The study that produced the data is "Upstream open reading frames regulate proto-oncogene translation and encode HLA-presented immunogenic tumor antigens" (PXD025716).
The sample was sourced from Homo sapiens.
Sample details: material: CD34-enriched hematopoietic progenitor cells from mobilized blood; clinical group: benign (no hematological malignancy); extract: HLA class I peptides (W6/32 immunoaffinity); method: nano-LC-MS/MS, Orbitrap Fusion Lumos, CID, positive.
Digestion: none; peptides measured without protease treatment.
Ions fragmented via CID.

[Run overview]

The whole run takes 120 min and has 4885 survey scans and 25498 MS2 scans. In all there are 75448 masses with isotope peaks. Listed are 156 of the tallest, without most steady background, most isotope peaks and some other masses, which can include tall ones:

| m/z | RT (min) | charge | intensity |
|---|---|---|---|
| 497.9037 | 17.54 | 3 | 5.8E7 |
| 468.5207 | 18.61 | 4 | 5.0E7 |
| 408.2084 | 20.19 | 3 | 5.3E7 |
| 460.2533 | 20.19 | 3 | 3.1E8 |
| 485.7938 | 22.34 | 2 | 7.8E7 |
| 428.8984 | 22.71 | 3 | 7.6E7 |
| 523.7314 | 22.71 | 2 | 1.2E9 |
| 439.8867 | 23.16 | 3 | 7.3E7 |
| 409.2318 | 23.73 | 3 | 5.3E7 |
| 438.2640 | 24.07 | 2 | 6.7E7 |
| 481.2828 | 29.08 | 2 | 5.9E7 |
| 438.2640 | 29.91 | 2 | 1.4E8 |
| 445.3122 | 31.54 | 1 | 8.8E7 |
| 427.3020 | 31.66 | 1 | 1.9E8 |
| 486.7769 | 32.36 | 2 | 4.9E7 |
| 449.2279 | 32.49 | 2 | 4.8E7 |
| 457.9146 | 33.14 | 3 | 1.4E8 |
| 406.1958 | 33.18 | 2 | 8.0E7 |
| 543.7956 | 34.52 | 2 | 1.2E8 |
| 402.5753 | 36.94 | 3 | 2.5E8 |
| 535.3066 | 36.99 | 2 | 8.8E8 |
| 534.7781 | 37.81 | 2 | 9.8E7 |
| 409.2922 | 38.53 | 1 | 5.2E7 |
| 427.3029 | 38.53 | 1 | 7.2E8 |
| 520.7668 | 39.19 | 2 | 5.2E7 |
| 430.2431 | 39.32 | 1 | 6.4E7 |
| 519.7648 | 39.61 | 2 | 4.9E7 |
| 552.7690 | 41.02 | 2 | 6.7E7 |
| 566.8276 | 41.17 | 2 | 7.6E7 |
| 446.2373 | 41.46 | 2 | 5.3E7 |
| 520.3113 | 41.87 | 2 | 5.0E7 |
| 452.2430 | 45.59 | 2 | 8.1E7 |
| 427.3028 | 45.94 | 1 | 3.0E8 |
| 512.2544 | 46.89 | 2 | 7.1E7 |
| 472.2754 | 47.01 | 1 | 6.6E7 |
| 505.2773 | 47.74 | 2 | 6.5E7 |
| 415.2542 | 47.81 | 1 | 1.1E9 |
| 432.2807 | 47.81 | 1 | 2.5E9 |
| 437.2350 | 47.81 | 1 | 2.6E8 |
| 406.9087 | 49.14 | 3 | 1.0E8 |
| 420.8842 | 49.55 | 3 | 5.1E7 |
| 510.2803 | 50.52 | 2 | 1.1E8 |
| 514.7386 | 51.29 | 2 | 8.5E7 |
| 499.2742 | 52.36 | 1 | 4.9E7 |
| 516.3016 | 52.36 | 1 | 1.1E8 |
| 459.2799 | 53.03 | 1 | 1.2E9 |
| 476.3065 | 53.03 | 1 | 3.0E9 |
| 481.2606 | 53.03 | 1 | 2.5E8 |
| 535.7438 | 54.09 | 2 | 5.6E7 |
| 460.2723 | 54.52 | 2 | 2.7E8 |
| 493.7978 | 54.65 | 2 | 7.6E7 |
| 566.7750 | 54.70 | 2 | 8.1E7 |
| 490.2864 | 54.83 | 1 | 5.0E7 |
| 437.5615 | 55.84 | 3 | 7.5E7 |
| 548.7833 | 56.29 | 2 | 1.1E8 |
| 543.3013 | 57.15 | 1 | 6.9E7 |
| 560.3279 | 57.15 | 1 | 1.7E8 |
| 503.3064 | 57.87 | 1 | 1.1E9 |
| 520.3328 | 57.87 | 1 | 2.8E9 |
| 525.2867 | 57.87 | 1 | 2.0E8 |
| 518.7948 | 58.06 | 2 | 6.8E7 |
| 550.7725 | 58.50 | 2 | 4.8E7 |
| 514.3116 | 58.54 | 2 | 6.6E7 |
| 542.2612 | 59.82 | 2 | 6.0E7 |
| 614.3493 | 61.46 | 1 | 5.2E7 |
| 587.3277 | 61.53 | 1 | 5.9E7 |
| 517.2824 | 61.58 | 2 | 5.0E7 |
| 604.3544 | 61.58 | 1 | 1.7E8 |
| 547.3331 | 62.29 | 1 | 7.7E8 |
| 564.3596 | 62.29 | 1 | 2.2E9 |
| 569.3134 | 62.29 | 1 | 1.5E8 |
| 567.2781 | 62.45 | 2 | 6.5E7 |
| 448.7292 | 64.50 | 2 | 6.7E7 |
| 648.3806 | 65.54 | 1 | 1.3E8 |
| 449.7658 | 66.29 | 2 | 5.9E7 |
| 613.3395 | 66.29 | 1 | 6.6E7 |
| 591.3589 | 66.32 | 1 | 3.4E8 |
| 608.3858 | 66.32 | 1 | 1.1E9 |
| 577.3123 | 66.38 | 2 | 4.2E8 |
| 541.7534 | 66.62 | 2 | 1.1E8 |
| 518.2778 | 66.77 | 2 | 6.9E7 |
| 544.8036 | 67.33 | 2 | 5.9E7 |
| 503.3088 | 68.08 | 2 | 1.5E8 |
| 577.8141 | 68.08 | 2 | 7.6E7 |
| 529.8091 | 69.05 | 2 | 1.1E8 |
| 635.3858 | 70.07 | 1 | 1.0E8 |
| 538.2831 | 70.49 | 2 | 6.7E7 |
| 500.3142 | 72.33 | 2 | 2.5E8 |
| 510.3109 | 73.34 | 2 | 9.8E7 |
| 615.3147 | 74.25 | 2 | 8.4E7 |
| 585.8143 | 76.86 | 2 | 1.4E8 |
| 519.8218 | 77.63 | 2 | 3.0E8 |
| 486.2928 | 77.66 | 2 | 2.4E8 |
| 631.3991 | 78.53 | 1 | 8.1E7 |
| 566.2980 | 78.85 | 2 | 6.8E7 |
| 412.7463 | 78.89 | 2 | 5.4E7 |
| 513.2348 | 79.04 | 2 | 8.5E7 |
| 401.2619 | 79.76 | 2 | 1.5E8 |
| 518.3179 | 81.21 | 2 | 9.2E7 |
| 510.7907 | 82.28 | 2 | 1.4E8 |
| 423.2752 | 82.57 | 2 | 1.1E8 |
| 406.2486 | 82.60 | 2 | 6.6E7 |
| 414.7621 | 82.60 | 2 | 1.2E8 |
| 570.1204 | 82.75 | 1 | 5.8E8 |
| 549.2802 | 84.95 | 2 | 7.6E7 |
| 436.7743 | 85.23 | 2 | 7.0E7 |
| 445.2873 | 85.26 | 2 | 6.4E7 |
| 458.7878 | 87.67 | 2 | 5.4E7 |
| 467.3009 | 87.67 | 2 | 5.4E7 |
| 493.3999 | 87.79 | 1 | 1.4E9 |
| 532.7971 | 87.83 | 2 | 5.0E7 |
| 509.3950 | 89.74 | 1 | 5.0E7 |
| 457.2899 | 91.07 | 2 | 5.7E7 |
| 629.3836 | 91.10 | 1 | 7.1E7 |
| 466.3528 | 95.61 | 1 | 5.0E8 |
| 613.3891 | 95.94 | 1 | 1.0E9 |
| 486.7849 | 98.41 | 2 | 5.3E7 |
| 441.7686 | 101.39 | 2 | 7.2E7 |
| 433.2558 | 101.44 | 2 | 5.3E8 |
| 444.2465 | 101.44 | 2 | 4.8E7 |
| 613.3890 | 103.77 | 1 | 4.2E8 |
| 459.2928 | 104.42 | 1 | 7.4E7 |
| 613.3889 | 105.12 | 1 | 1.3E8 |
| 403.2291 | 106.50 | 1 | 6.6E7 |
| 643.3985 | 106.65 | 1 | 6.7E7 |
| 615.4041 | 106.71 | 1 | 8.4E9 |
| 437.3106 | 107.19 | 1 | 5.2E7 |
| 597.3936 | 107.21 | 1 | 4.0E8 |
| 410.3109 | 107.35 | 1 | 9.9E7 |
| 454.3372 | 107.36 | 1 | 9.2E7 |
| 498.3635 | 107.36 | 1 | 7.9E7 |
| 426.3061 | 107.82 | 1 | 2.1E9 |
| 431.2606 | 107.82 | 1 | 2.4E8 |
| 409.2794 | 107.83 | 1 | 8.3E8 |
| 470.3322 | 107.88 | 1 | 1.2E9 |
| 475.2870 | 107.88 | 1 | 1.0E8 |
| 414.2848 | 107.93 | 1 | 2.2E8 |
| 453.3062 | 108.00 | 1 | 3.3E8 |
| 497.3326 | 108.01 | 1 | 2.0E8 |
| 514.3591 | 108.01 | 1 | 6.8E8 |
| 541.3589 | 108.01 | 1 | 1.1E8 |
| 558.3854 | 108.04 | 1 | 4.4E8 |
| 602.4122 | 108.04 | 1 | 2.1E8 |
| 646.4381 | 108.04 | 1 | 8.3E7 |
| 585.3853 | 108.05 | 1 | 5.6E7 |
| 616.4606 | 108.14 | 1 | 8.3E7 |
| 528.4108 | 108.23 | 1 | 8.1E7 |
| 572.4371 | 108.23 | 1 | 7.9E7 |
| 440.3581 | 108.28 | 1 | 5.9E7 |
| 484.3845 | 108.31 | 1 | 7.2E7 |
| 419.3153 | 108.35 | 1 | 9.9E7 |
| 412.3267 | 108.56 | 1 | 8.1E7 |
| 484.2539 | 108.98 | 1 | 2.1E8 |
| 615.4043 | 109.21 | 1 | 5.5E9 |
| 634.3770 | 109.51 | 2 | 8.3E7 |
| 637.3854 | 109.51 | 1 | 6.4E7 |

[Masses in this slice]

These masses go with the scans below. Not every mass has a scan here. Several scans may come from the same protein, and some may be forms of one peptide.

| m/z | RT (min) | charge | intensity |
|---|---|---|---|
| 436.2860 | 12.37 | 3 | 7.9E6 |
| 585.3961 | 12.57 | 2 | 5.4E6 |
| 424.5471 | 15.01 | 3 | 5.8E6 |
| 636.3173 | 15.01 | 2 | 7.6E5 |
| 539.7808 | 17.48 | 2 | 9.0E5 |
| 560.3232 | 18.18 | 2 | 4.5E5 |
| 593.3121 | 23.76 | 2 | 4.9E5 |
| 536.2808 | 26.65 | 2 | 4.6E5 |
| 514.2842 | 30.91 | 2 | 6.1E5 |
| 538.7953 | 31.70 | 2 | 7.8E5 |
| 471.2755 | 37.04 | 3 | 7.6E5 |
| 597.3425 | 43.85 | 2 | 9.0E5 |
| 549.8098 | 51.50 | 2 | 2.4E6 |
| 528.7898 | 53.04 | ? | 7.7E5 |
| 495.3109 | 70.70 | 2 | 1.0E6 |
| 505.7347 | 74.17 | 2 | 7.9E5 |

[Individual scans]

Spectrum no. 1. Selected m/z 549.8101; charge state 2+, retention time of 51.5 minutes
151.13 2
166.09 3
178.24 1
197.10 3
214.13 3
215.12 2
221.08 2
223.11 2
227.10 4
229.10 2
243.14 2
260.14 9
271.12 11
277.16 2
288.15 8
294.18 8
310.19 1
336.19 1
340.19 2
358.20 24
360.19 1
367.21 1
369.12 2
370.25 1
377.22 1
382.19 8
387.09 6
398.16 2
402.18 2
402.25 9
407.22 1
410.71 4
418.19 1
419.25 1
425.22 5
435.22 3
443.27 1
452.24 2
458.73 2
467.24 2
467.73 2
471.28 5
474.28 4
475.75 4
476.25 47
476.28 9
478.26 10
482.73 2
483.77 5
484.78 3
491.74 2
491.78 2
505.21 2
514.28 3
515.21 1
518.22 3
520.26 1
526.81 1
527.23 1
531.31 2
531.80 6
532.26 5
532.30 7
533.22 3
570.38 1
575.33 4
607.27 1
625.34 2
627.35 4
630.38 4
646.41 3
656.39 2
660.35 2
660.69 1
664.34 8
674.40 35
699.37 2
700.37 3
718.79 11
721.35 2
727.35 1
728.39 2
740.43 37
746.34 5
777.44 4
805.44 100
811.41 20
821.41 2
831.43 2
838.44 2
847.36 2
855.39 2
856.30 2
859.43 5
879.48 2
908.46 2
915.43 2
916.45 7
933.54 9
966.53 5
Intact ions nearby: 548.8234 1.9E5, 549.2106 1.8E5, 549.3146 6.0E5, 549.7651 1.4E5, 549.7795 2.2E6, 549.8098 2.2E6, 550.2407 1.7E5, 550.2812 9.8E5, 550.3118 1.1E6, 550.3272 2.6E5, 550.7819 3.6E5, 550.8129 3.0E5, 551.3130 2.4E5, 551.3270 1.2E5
Peaks accounted for: {"166.09": "y1", "294.18": "y2", "425.22": "y3", "625.34": "y5", "214.13": "b2", "474.28": "b4", "575.33": "b5", "674.40": "b6", "805.44": "b7", "933.54": "b8", "277.16": "y2-17", "197.10": "b2-17", "656.39": "b6-18", "646.41": "a6", "777.44": "a7"}
Leading candidate: GRFITVMKF
ID confidence: confident, 99%
Other contenders: none
Probably co-isolated: MRFDGRLGF [z=2] - y2 223.11, b2 288.15, y3 336.19, b3 435.22, b5 607.27, y6 664.34, y7 811.41

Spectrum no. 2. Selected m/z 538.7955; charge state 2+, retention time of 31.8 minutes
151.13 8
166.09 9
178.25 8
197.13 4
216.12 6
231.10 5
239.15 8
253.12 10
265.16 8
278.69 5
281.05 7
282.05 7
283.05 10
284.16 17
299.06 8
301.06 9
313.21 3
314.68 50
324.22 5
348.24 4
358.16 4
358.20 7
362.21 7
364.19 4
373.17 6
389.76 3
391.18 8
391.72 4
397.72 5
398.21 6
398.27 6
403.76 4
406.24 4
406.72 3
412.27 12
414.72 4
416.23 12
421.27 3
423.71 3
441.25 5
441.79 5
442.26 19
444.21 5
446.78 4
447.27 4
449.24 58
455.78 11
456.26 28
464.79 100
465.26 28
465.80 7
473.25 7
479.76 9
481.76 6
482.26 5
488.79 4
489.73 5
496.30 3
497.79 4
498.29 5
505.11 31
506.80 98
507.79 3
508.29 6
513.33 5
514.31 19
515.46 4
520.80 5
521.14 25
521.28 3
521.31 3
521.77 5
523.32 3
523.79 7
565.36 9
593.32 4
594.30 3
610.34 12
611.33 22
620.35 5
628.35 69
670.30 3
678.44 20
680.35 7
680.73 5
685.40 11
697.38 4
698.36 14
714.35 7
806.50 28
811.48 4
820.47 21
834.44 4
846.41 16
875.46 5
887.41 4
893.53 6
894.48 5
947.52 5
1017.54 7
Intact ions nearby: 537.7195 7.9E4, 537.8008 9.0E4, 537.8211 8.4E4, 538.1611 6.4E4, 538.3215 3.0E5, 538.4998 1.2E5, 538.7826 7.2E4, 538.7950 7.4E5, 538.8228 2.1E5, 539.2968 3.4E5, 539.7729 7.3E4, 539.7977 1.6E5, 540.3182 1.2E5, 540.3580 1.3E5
Peaks accounted for: {"166.09": "y1", "265.16": "y2", "362.21": "y3", "449.24": "y4", "313.21": "b2", "513.33": "b4", "628.35": "b5", "314.68": "b5(2+)", "358.20": "b6(2+)", "406.72": "b7(2+)", "456.26": "b8(2+)", "496.30": "b4-17", "610.34": "b5-18", "611.33": "b5-17", "697.38": "b6-18", "698.36": "b6-17", "397.72": "b7-18(2+)", "398.21": "b7-17(2+)", "894.48": "b8-17", "284.16": "internal SPV"}
Leading candidate: RRLSDSPVF
ID confidence: confident, 99%
Other contenders: none

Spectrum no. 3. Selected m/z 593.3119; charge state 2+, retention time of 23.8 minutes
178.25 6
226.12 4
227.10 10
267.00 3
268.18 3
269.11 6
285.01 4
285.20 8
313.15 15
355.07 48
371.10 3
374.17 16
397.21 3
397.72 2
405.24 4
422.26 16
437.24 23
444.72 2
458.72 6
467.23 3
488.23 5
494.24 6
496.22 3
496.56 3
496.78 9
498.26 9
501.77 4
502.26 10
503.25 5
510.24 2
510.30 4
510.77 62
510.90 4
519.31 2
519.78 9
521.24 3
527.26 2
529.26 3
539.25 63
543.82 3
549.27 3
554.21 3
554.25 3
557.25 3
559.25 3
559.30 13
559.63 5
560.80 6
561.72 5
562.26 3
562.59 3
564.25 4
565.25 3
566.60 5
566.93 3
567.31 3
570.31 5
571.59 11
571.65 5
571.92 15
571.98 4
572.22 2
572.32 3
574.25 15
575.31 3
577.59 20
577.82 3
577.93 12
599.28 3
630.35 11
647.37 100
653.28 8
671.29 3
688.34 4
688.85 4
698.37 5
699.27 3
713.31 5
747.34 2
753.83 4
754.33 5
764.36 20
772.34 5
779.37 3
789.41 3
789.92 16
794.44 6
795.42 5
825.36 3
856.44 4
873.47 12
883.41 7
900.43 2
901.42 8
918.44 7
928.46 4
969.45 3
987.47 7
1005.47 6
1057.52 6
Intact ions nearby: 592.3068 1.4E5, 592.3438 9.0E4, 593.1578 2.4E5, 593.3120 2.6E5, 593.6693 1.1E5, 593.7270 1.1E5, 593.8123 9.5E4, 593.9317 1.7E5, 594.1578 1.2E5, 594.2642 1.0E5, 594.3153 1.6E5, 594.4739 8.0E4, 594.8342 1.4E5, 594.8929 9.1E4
Peaks accounted for: {"313.15": "y2", "539.25": "y4", "764.36": "y6", "901.42": "y7", "1057.52": "y8", "529.26": "y8(2+)", "285.20": "b2", "422.26": "b3", "519.31": "b4", "647.37": "b5", "873.47": "b7", "437.24": "b7(2+)", "510.77": "b8(2+)", "521.24": "y4-18", "747.34": "y6-17", "883.41": "y7-18", "268.18": "b2-17", "405.24": "b3-17", "630.35": "b5-17", "856.44": "b7-17", "501.77": "b8-18(2+)", "502.26": "b8-17(2+)", "226.12": "internal PQ", "227.10": "internal PE", "374.17": "internal PEF", "599.28": "internal PQPEF"}
Leading candidate: KRHPQPEFF
ID confidence: confident, 99%
Other contenders: none

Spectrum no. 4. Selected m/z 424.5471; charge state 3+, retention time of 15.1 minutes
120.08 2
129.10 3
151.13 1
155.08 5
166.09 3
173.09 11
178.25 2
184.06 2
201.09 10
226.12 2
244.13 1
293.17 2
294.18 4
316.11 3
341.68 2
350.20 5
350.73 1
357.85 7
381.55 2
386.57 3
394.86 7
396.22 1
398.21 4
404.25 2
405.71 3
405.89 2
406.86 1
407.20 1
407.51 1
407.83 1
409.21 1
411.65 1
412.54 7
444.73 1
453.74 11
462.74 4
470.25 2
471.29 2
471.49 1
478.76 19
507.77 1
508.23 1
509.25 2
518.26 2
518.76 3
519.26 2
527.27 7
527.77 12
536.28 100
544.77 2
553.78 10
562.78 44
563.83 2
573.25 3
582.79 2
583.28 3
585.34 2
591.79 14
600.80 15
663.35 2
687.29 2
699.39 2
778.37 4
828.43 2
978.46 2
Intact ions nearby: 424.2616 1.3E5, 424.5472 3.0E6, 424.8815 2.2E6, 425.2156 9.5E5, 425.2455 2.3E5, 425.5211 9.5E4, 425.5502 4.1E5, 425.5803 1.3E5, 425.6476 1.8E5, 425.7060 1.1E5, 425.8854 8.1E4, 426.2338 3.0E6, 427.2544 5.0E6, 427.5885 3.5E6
Peaks accounted for: {"166.09": "y1", "294.18": "y2", "585.34": "y4", "293.17": "y4(2+)", "699.39": "y5", "350.20": "y5(2+)", "828.43": "y6", "478.76": "y7(2+)", "536.28": "y8(2+)", "357.85": "y8(3+)", "600.80": "y9(2+)", "201.09": "b2", "316.11": "b3", "573.25": "b5", "687.29": "b6", "978.46": "b8", "553.78": "b9(2+)", "341.68": "y5-17(2+)", "405.71": "y6-18(2+)", "470.25": "y7-17(2+)", "527.27": "y8-18(2+)", "527.77": "y8-17(2+)", "591.79": "y9-18(2+)", "544.77": "b9-18(2+)", "173.09": "a2", "244.13": "internal DK", "120.08": "imm F"}
Leading candidate: AEDKENYKKF
ID confidence: confident, 99%
Other contenders: none

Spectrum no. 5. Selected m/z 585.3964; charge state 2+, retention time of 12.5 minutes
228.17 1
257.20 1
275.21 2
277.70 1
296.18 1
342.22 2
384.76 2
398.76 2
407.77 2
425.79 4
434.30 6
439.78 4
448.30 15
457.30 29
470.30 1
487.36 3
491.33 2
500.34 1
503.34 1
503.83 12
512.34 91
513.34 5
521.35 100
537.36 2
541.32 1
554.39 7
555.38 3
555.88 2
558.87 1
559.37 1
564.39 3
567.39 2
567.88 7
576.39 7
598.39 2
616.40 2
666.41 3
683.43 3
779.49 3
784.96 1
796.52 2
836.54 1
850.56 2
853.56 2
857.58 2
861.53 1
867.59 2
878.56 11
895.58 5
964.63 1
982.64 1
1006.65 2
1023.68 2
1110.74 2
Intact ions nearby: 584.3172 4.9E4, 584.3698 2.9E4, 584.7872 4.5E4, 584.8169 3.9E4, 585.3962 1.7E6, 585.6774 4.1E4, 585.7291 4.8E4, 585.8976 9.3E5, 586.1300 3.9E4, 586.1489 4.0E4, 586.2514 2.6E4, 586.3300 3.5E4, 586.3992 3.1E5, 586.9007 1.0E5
Peaks accounted for: {"275.21": "y2", "487.36": "y4", "616.40": "y5", "857.58": "y7", "554.39": "b4", "277.70": "b4(2+)", "683.43": "b5", "342.22": "b5(2+)", "796.52": "b6", "398.76": "b6(2+)", "895.58": "b7", "448.30": "b7(2+)", "1023.68": "b8", "512.34": "b8(2+)", "257.20": "y2-18", "598.39": "y5-18", "296.18": "b2-17", "537.36": "b4-17", "666.41": "b5-17", "779.49": "b6-17", "878.56": "b7-17", "439.78": "b7-17(2+)", "1006.65": "b8-17", "503.34": "b8-18(2+)", "503.83": "b8-17(2+)", "867.59": "a7", "576.39": "p-18(2+)", "228.17": "internal VK", "470.30": "internal KEIV"}
Leading candidate: RRIKEIVKK
ID confidence: confident, 99%
Other contenders: none

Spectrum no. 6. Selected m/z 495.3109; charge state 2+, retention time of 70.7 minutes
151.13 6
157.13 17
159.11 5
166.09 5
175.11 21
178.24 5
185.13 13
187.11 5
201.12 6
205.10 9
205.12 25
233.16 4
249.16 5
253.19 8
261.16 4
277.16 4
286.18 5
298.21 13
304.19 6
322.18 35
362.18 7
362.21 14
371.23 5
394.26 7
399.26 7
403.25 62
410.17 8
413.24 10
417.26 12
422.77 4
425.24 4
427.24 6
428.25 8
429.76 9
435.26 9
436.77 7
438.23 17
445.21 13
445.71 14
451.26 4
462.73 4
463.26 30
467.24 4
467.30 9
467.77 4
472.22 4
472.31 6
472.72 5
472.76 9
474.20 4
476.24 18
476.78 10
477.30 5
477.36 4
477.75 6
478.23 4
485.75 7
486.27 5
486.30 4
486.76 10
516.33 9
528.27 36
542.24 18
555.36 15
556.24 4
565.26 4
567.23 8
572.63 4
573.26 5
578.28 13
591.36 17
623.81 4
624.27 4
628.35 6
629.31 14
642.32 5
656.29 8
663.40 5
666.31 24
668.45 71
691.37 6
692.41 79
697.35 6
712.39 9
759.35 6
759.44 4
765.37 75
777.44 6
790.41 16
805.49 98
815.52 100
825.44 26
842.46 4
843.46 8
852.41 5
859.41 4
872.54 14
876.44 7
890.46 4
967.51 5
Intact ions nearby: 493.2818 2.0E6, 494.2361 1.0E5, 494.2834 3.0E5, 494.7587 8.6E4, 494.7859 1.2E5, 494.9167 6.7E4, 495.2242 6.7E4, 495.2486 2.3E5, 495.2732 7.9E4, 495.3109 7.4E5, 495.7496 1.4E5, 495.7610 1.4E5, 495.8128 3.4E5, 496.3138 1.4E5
Peaks accounted for: {"175.11": "y2", "322.18": "y3", "435.26": "y4", "591.36": "y5", "692.41": "y6", "805.49": "y7", "403.25": "y7(2+)", "185.13": "b2", "298.21": "b3", "399.26": "b4", "555.36": "b5", "668.45": "b6", "815.52": "b7", "872.54": "b8", "436.77": "b8(2+)", "157.13": "a2", "486.30": "p-18(2+)", "205.10": "internal FG", "233.16": "internal IF-28", "261.16": "internal IF", "417.26": "internal RIF"}
Leading candidate: ALITRIFGV
ID confidence: confident, 99%
Other contenders: none

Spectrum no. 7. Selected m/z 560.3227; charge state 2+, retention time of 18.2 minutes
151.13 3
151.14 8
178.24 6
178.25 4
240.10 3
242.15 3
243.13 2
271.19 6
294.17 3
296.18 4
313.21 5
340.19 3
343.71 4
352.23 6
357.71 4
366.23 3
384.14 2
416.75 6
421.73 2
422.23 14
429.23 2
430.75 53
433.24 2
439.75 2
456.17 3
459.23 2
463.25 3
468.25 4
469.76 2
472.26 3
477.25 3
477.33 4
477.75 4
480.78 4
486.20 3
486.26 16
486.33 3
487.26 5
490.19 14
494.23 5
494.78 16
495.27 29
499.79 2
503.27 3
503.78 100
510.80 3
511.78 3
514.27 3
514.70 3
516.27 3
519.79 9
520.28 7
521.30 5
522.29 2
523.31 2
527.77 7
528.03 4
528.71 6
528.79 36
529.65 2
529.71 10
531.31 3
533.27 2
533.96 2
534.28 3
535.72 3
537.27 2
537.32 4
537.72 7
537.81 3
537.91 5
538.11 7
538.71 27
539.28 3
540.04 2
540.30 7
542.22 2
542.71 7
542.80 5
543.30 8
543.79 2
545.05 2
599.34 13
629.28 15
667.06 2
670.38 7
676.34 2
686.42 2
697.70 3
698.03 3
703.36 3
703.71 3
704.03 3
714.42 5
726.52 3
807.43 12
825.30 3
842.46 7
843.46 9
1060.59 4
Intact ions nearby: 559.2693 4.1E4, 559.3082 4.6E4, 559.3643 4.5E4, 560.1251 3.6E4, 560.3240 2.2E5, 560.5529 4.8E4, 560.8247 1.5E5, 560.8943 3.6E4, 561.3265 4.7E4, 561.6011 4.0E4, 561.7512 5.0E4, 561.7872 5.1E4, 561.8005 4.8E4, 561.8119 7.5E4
Peaks accounted for: {"599.34": "y5", "670.38": "y6", "807.43": "y7", "313.21": "b2", "521.30": "b4", "366.23": "b6(2+)", "430.75": "b7(2+)", "494.78": "b8(2+)", "242.15": "y2-18", "243.13": "y2-17", "296.18": "b2-17", "433.24": "b3-17", "714.42": "b6-17", "357.71": "b6-17(2+)", "843.46": "b7-17", "422.23": "b7-17(2+)", "486.26": "b8-17(2+)", "340.19": "internal PIE", "468.25": "internal PIEQ"}
Leading candidate: RRHAPIEQL
ID confidence: probable, 85%
Other contenders: RRHAPLEQL, unlikely, 10%

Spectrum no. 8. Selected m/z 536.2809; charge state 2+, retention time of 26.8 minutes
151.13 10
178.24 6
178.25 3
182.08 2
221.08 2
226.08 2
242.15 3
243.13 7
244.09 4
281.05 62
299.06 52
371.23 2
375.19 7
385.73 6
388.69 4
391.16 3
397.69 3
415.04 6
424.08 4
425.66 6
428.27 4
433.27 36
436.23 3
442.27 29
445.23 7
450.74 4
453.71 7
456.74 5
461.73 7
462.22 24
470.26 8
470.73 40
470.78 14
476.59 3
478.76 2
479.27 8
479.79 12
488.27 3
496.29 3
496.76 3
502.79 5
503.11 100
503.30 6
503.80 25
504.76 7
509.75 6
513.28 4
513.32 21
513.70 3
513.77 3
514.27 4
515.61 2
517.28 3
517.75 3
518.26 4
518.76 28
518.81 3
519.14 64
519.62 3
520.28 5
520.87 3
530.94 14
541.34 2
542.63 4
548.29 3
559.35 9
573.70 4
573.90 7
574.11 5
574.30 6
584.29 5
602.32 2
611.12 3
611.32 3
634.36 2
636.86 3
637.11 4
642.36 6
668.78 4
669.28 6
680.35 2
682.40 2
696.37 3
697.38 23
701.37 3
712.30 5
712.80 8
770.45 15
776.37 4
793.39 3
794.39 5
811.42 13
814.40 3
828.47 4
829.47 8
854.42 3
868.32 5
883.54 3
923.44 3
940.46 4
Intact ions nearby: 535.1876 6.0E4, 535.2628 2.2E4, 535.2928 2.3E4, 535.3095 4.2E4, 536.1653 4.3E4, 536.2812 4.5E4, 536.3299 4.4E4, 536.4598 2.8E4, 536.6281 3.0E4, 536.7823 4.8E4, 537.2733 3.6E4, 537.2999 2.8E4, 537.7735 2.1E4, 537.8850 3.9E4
Peaks accounted for: {"375.19": "y3", "488.27": "y4", "602.32": "y5", "584.29": "b6", "697.38": "b7", "811.42": "b8", "940.46": "b9", "470.73": "b9(2+)", "243.13": "y2-18", "470.26": "y4-18", "680.35": "b7-17", "794.39": "b8-17", "923.44": "b9-17", "461.73": "b9-18(2+)", "462.22": "b9-17(2+)"}
Leading candidate: GRQGANINEI
ID confidence: confident, 99%
Other contenders: none

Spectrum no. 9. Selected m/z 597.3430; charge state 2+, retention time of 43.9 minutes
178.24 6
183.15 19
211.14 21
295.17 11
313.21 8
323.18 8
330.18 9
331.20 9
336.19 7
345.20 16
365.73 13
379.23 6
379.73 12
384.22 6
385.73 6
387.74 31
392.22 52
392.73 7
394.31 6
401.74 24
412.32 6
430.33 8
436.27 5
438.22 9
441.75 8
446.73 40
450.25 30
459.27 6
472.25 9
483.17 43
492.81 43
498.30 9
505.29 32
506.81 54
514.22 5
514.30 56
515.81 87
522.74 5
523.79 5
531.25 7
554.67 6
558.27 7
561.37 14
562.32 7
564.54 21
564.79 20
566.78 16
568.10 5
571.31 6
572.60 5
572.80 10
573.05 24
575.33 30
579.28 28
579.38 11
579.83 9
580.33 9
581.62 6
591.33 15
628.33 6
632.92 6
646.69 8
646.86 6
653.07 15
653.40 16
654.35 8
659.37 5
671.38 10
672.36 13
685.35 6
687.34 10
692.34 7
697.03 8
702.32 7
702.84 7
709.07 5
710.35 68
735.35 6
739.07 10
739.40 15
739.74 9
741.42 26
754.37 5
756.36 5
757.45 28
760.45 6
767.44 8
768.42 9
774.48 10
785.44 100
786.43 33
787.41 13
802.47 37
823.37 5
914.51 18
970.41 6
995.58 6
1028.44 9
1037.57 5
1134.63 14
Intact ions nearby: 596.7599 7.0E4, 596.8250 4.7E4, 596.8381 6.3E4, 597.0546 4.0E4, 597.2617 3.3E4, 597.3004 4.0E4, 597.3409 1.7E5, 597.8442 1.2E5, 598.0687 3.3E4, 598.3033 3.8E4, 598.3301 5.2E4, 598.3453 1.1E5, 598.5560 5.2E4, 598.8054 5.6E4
Peaks accounted for: {"295.17": "y2", "392.22": "y3", "1037.57": "y8", "313.21": "b2", "345.20": "b5(2+)", "802.47": "b6", "401.74": "b6(2+)", "506.81": "b8(2+)", "571.31": "b4-17", "671.38": "b5-18", "672.36": "b5-17", "336.19": "b5-18(2+)", "785.44": "b6-17", "392.73": "b6-18(2+)", "441.75": "b7-17(2+)", "995.58": "b8-17", "498.30": "b8-17(2+)", "774.48": "a6"}
Leading candidate: RRFQTIPLY
ID confidence: confident, 99%
Other contenders: none

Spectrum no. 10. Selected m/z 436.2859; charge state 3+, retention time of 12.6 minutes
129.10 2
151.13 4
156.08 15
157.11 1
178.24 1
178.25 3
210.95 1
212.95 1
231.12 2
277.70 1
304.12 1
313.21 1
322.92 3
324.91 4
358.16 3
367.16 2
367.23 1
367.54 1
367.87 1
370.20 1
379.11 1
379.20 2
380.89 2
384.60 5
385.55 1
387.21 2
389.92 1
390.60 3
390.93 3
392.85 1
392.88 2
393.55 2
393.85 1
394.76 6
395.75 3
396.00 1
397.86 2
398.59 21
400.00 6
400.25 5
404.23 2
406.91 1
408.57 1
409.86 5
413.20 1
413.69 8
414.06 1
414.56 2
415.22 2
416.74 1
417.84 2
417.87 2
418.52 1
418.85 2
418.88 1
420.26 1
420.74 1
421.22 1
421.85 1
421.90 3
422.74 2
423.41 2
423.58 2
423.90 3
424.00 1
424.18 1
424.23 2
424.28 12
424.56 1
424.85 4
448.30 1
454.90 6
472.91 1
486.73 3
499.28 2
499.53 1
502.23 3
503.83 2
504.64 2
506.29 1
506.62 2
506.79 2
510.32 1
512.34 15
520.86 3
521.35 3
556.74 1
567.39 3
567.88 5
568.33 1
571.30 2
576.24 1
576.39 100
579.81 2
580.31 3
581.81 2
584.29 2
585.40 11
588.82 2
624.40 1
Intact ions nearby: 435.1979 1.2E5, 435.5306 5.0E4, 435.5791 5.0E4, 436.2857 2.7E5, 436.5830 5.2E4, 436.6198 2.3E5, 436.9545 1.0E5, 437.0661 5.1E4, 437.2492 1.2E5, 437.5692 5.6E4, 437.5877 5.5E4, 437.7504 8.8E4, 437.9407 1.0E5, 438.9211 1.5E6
Against scan 5, this peptide measures about 137.06 Da heavier. The peaks in common include scan 5's b4(2+), b7(2+) and b8(2+).
Peaks accounted for: {"156.08": "y1", "313.21": "b2", "157.11": "b2(2+)", "277.70": "b4(2+)", "448.30": "b7(2+)", "512.34": "b8(2+)", "576.39": "b9(2+)", "503.83": "b8-17(2+)", "567.39": "b9-18(2+)", "567.88": "b9-17(2+)"}
Leading candidate: RRIKEIVKKH
ID confidence: probable, 95%
Other contenders: none

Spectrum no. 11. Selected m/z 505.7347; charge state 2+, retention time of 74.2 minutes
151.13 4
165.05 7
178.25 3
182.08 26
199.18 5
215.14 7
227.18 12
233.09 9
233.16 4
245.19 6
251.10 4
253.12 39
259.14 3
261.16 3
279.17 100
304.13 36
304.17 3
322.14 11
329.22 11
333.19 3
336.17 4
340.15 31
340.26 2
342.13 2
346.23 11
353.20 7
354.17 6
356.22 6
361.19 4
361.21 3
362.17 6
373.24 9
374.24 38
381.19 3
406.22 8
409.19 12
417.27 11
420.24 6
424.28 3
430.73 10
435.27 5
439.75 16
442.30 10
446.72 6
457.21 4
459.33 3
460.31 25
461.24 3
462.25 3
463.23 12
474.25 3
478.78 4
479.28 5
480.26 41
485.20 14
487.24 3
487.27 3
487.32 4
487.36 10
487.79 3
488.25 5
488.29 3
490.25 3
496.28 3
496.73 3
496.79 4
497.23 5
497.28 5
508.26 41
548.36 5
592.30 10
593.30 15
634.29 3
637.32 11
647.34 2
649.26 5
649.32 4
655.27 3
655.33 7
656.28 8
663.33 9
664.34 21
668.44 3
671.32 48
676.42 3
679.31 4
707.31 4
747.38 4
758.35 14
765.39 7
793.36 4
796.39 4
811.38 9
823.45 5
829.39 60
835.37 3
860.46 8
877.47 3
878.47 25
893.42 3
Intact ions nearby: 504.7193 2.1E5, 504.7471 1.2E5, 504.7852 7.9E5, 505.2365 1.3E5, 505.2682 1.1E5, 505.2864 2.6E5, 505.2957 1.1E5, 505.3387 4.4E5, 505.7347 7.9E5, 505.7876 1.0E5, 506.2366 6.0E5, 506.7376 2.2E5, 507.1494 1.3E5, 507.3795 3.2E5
Peaks accounted for: {"182.08": "y1", "253.12": "y2", "340.15": "y3", "707.31": "y6", "304.17": "b3", "361.19": "b4", "508.26": "b5", "671.32": "b6", "758.35": "b7", "829.39": "b8", "322.14": "y3-18", "485.20": "y4-18", "490.25": "b5-18", "811.38": "b8-18", "333.19": "a4", "480.26": "a5", "496.73": "p-18(2+)"}
Leading candidate: FGVGFYSAY
ID confidence: confident, 99%
Other contenders: none
Probably co-isolated: IYSEVATLI [z=2] - y2 245.19, y3 346.23, y4 417.27, b5 592.30, b6 663.33, b8 877.47

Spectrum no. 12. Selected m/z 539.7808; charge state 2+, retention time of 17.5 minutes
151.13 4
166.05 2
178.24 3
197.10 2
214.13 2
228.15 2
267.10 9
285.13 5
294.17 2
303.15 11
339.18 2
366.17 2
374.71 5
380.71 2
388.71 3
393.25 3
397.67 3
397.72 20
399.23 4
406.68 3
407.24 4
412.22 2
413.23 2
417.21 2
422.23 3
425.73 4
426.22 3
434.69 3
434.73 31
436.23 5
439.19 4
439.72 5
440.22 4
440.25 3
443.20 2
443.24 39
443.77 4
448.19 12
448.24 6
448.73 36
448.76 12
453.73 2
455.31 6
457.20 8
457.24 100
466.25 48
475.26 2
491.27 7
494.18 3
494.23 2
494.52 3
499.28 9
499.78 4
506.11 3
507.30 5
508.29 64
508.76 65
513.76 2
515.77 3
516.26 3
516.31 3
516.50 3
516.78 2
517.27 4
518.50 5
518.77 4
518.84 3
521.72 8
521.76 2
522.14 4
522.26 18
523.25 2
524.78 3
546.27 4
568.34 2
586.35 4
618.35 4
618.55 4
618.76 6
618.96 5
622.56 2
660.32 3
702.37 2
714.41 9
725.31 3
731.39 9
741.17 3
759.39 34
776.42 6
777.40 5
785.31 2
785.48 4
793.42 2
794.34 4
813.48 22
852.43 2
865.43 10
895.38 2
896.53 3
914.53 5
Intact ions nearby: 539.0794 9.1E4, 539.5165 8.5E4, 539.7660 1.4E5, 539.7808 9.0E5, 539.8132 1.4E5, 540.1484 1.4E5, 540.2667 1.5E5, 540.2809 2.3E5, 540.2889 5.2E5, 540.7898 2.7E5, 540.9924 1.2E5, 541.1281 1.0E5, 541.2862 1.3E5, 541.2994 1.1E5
Peaks accounted for: {"303.15": "y2", "546.27": "y5", "702.37": "y6", "865.43": "y7", "214.13": "b2", "339.18": "b6(2+)", "776.42": "b7", "388.71": "b7(2+)", "457.24": "b8(2+)", "285.13": "y2-18", "197.10": "b2-17", "516.26": "b4-17", "660.32": "b6-17", "759.39": "b7-17", "448.24": "b8-18(2+)", "448.73": "b8-17(2+)"}
Leading candidate: GRYRGSVHF
ID confidence: confident, 99%
Other contenders: none
Probably co-isolated: ARVKMQVTM(+15.99) [z=2] - y1 166.05, b2 228.15, y2 267.10, y3 366.17, b4 455.31, y4 494.23, b5 586.35, b6 714.41, b7 813.48, y7 852.43, b8 914.53

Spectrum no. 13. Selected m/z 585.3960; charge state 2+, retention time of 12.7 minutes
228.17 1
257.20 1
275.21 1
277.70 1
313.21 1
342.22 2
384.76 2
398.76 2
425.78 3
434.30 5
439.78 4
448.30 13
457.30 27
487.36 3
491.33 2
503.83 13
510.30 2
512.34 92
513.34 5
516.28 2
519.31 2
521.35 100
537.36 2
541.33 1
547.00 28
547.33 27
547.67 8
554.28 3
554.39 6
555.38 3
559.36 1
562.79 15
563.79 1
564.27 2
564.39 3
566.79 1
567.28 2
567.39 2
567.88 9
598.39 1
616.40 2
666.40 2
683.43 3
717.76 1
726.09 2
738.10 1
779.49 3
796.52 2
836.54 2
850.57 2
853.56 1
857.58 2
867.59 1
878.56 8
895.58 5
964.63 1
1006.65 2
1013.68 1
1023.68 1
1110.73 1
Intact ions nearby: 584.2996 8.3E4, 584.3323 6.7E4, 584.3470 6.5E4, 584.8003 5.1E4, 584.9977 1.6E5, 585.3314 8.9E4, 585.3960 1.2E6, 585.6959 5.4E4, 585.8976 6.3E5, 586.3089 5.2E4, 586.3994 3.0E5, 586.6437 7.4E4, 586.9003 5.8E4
Same precursor as scan 5 and at about the same time. The peaks in common include scan 5's b7, b7(2+), b8, b8(2+), y2, y4, y5 and y7.
Peaks accounted for: {"275.21": "y2", "487.36": "y4", "616.40": "y5", "857.58": "y7", "1013.68": "y8", "313.21": "b2", "554.39": "b4", "277.70": "b4(2+)", "683.43": "b5", "342.22": "b5(2+)", "796.52": "b6", "398.76": "b6(2+)", "895.58": "b7", "448.30": "b7(2+)", "1023.68": "b8", "512.34": "b8(2+)", "257.20": "y2-18", "598.39": "y5-18", "537.36": "b4-17", "666.40": "b5-17", "779.49": "b6-17", "878.56": "b7-17", "439.78": "b7-17(2+)", "1006.65": "b8-17", "503.83": "b8-17(2+)", "867.59": "a7"}
Leading candidate: RRIKEIVKK
ID confidence: confident, 99%
Other contenders: none

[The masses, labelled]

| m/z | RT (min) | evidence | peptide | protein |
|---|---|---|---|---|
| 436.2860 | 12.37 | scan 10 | RRIKEIVKKH | HSP90AA1 (or a close relative) |
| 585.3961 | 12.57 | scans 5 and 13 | RRIKEIVKK | HSP90AA1 (or a close relative) |
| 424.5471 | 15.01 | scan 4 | AEDKENYKKF | HSP90AA1 (or a close relative) |
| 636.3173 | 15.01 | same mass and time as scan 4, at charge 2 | AEDKENYKKF | HSP90AA1 (or a close relative) |
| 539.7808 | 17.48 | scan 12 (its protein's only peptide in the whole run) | GRYRGSVHF | UBE2O (rests on one peptide) |
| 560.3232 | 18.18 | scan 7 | RRHAPIEQL | NUMB (or a close relative) |
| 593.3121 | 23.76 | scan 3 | KRHPQPEFF | PRAM1 |
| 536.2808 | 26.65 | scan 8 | GRQGANINEI | PCBP1 |
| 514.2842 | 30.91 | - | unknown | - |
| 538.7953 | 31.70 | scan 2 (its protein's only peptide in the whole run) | RRLSDSPVF | ZFP36L2 (rests on one peptide) |
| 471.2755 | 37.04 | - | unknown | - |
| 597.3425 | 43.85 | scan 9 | RRFQTIPLY | BMS1 |
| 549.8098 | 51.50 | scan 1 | GRFITVMKF | BMS1 |
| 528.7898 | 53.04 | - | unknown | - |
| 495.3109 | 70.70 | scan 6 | ALITRIFGV | THADA |
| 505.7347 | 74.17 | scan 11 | FGVGFYSAY | HSP90AA1 (or a close relative) |

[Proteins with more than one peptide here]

- Scans 1 and 9: 2 peptides of Ribosome biogenesis protein BMS1 homolog (BMS1, Q14692). These scans cover residues 236-244 and 949-957 of its 1282 residues.
- Scans 4, 5, 10, 11 and 13: 4 peptides of Heat shock protein HSP 90-alpha (HSP90AA1, P07900). These scans cover residues 134-142, 201-210 and 428-437 of its 732 residues. Each could also come from a close relative.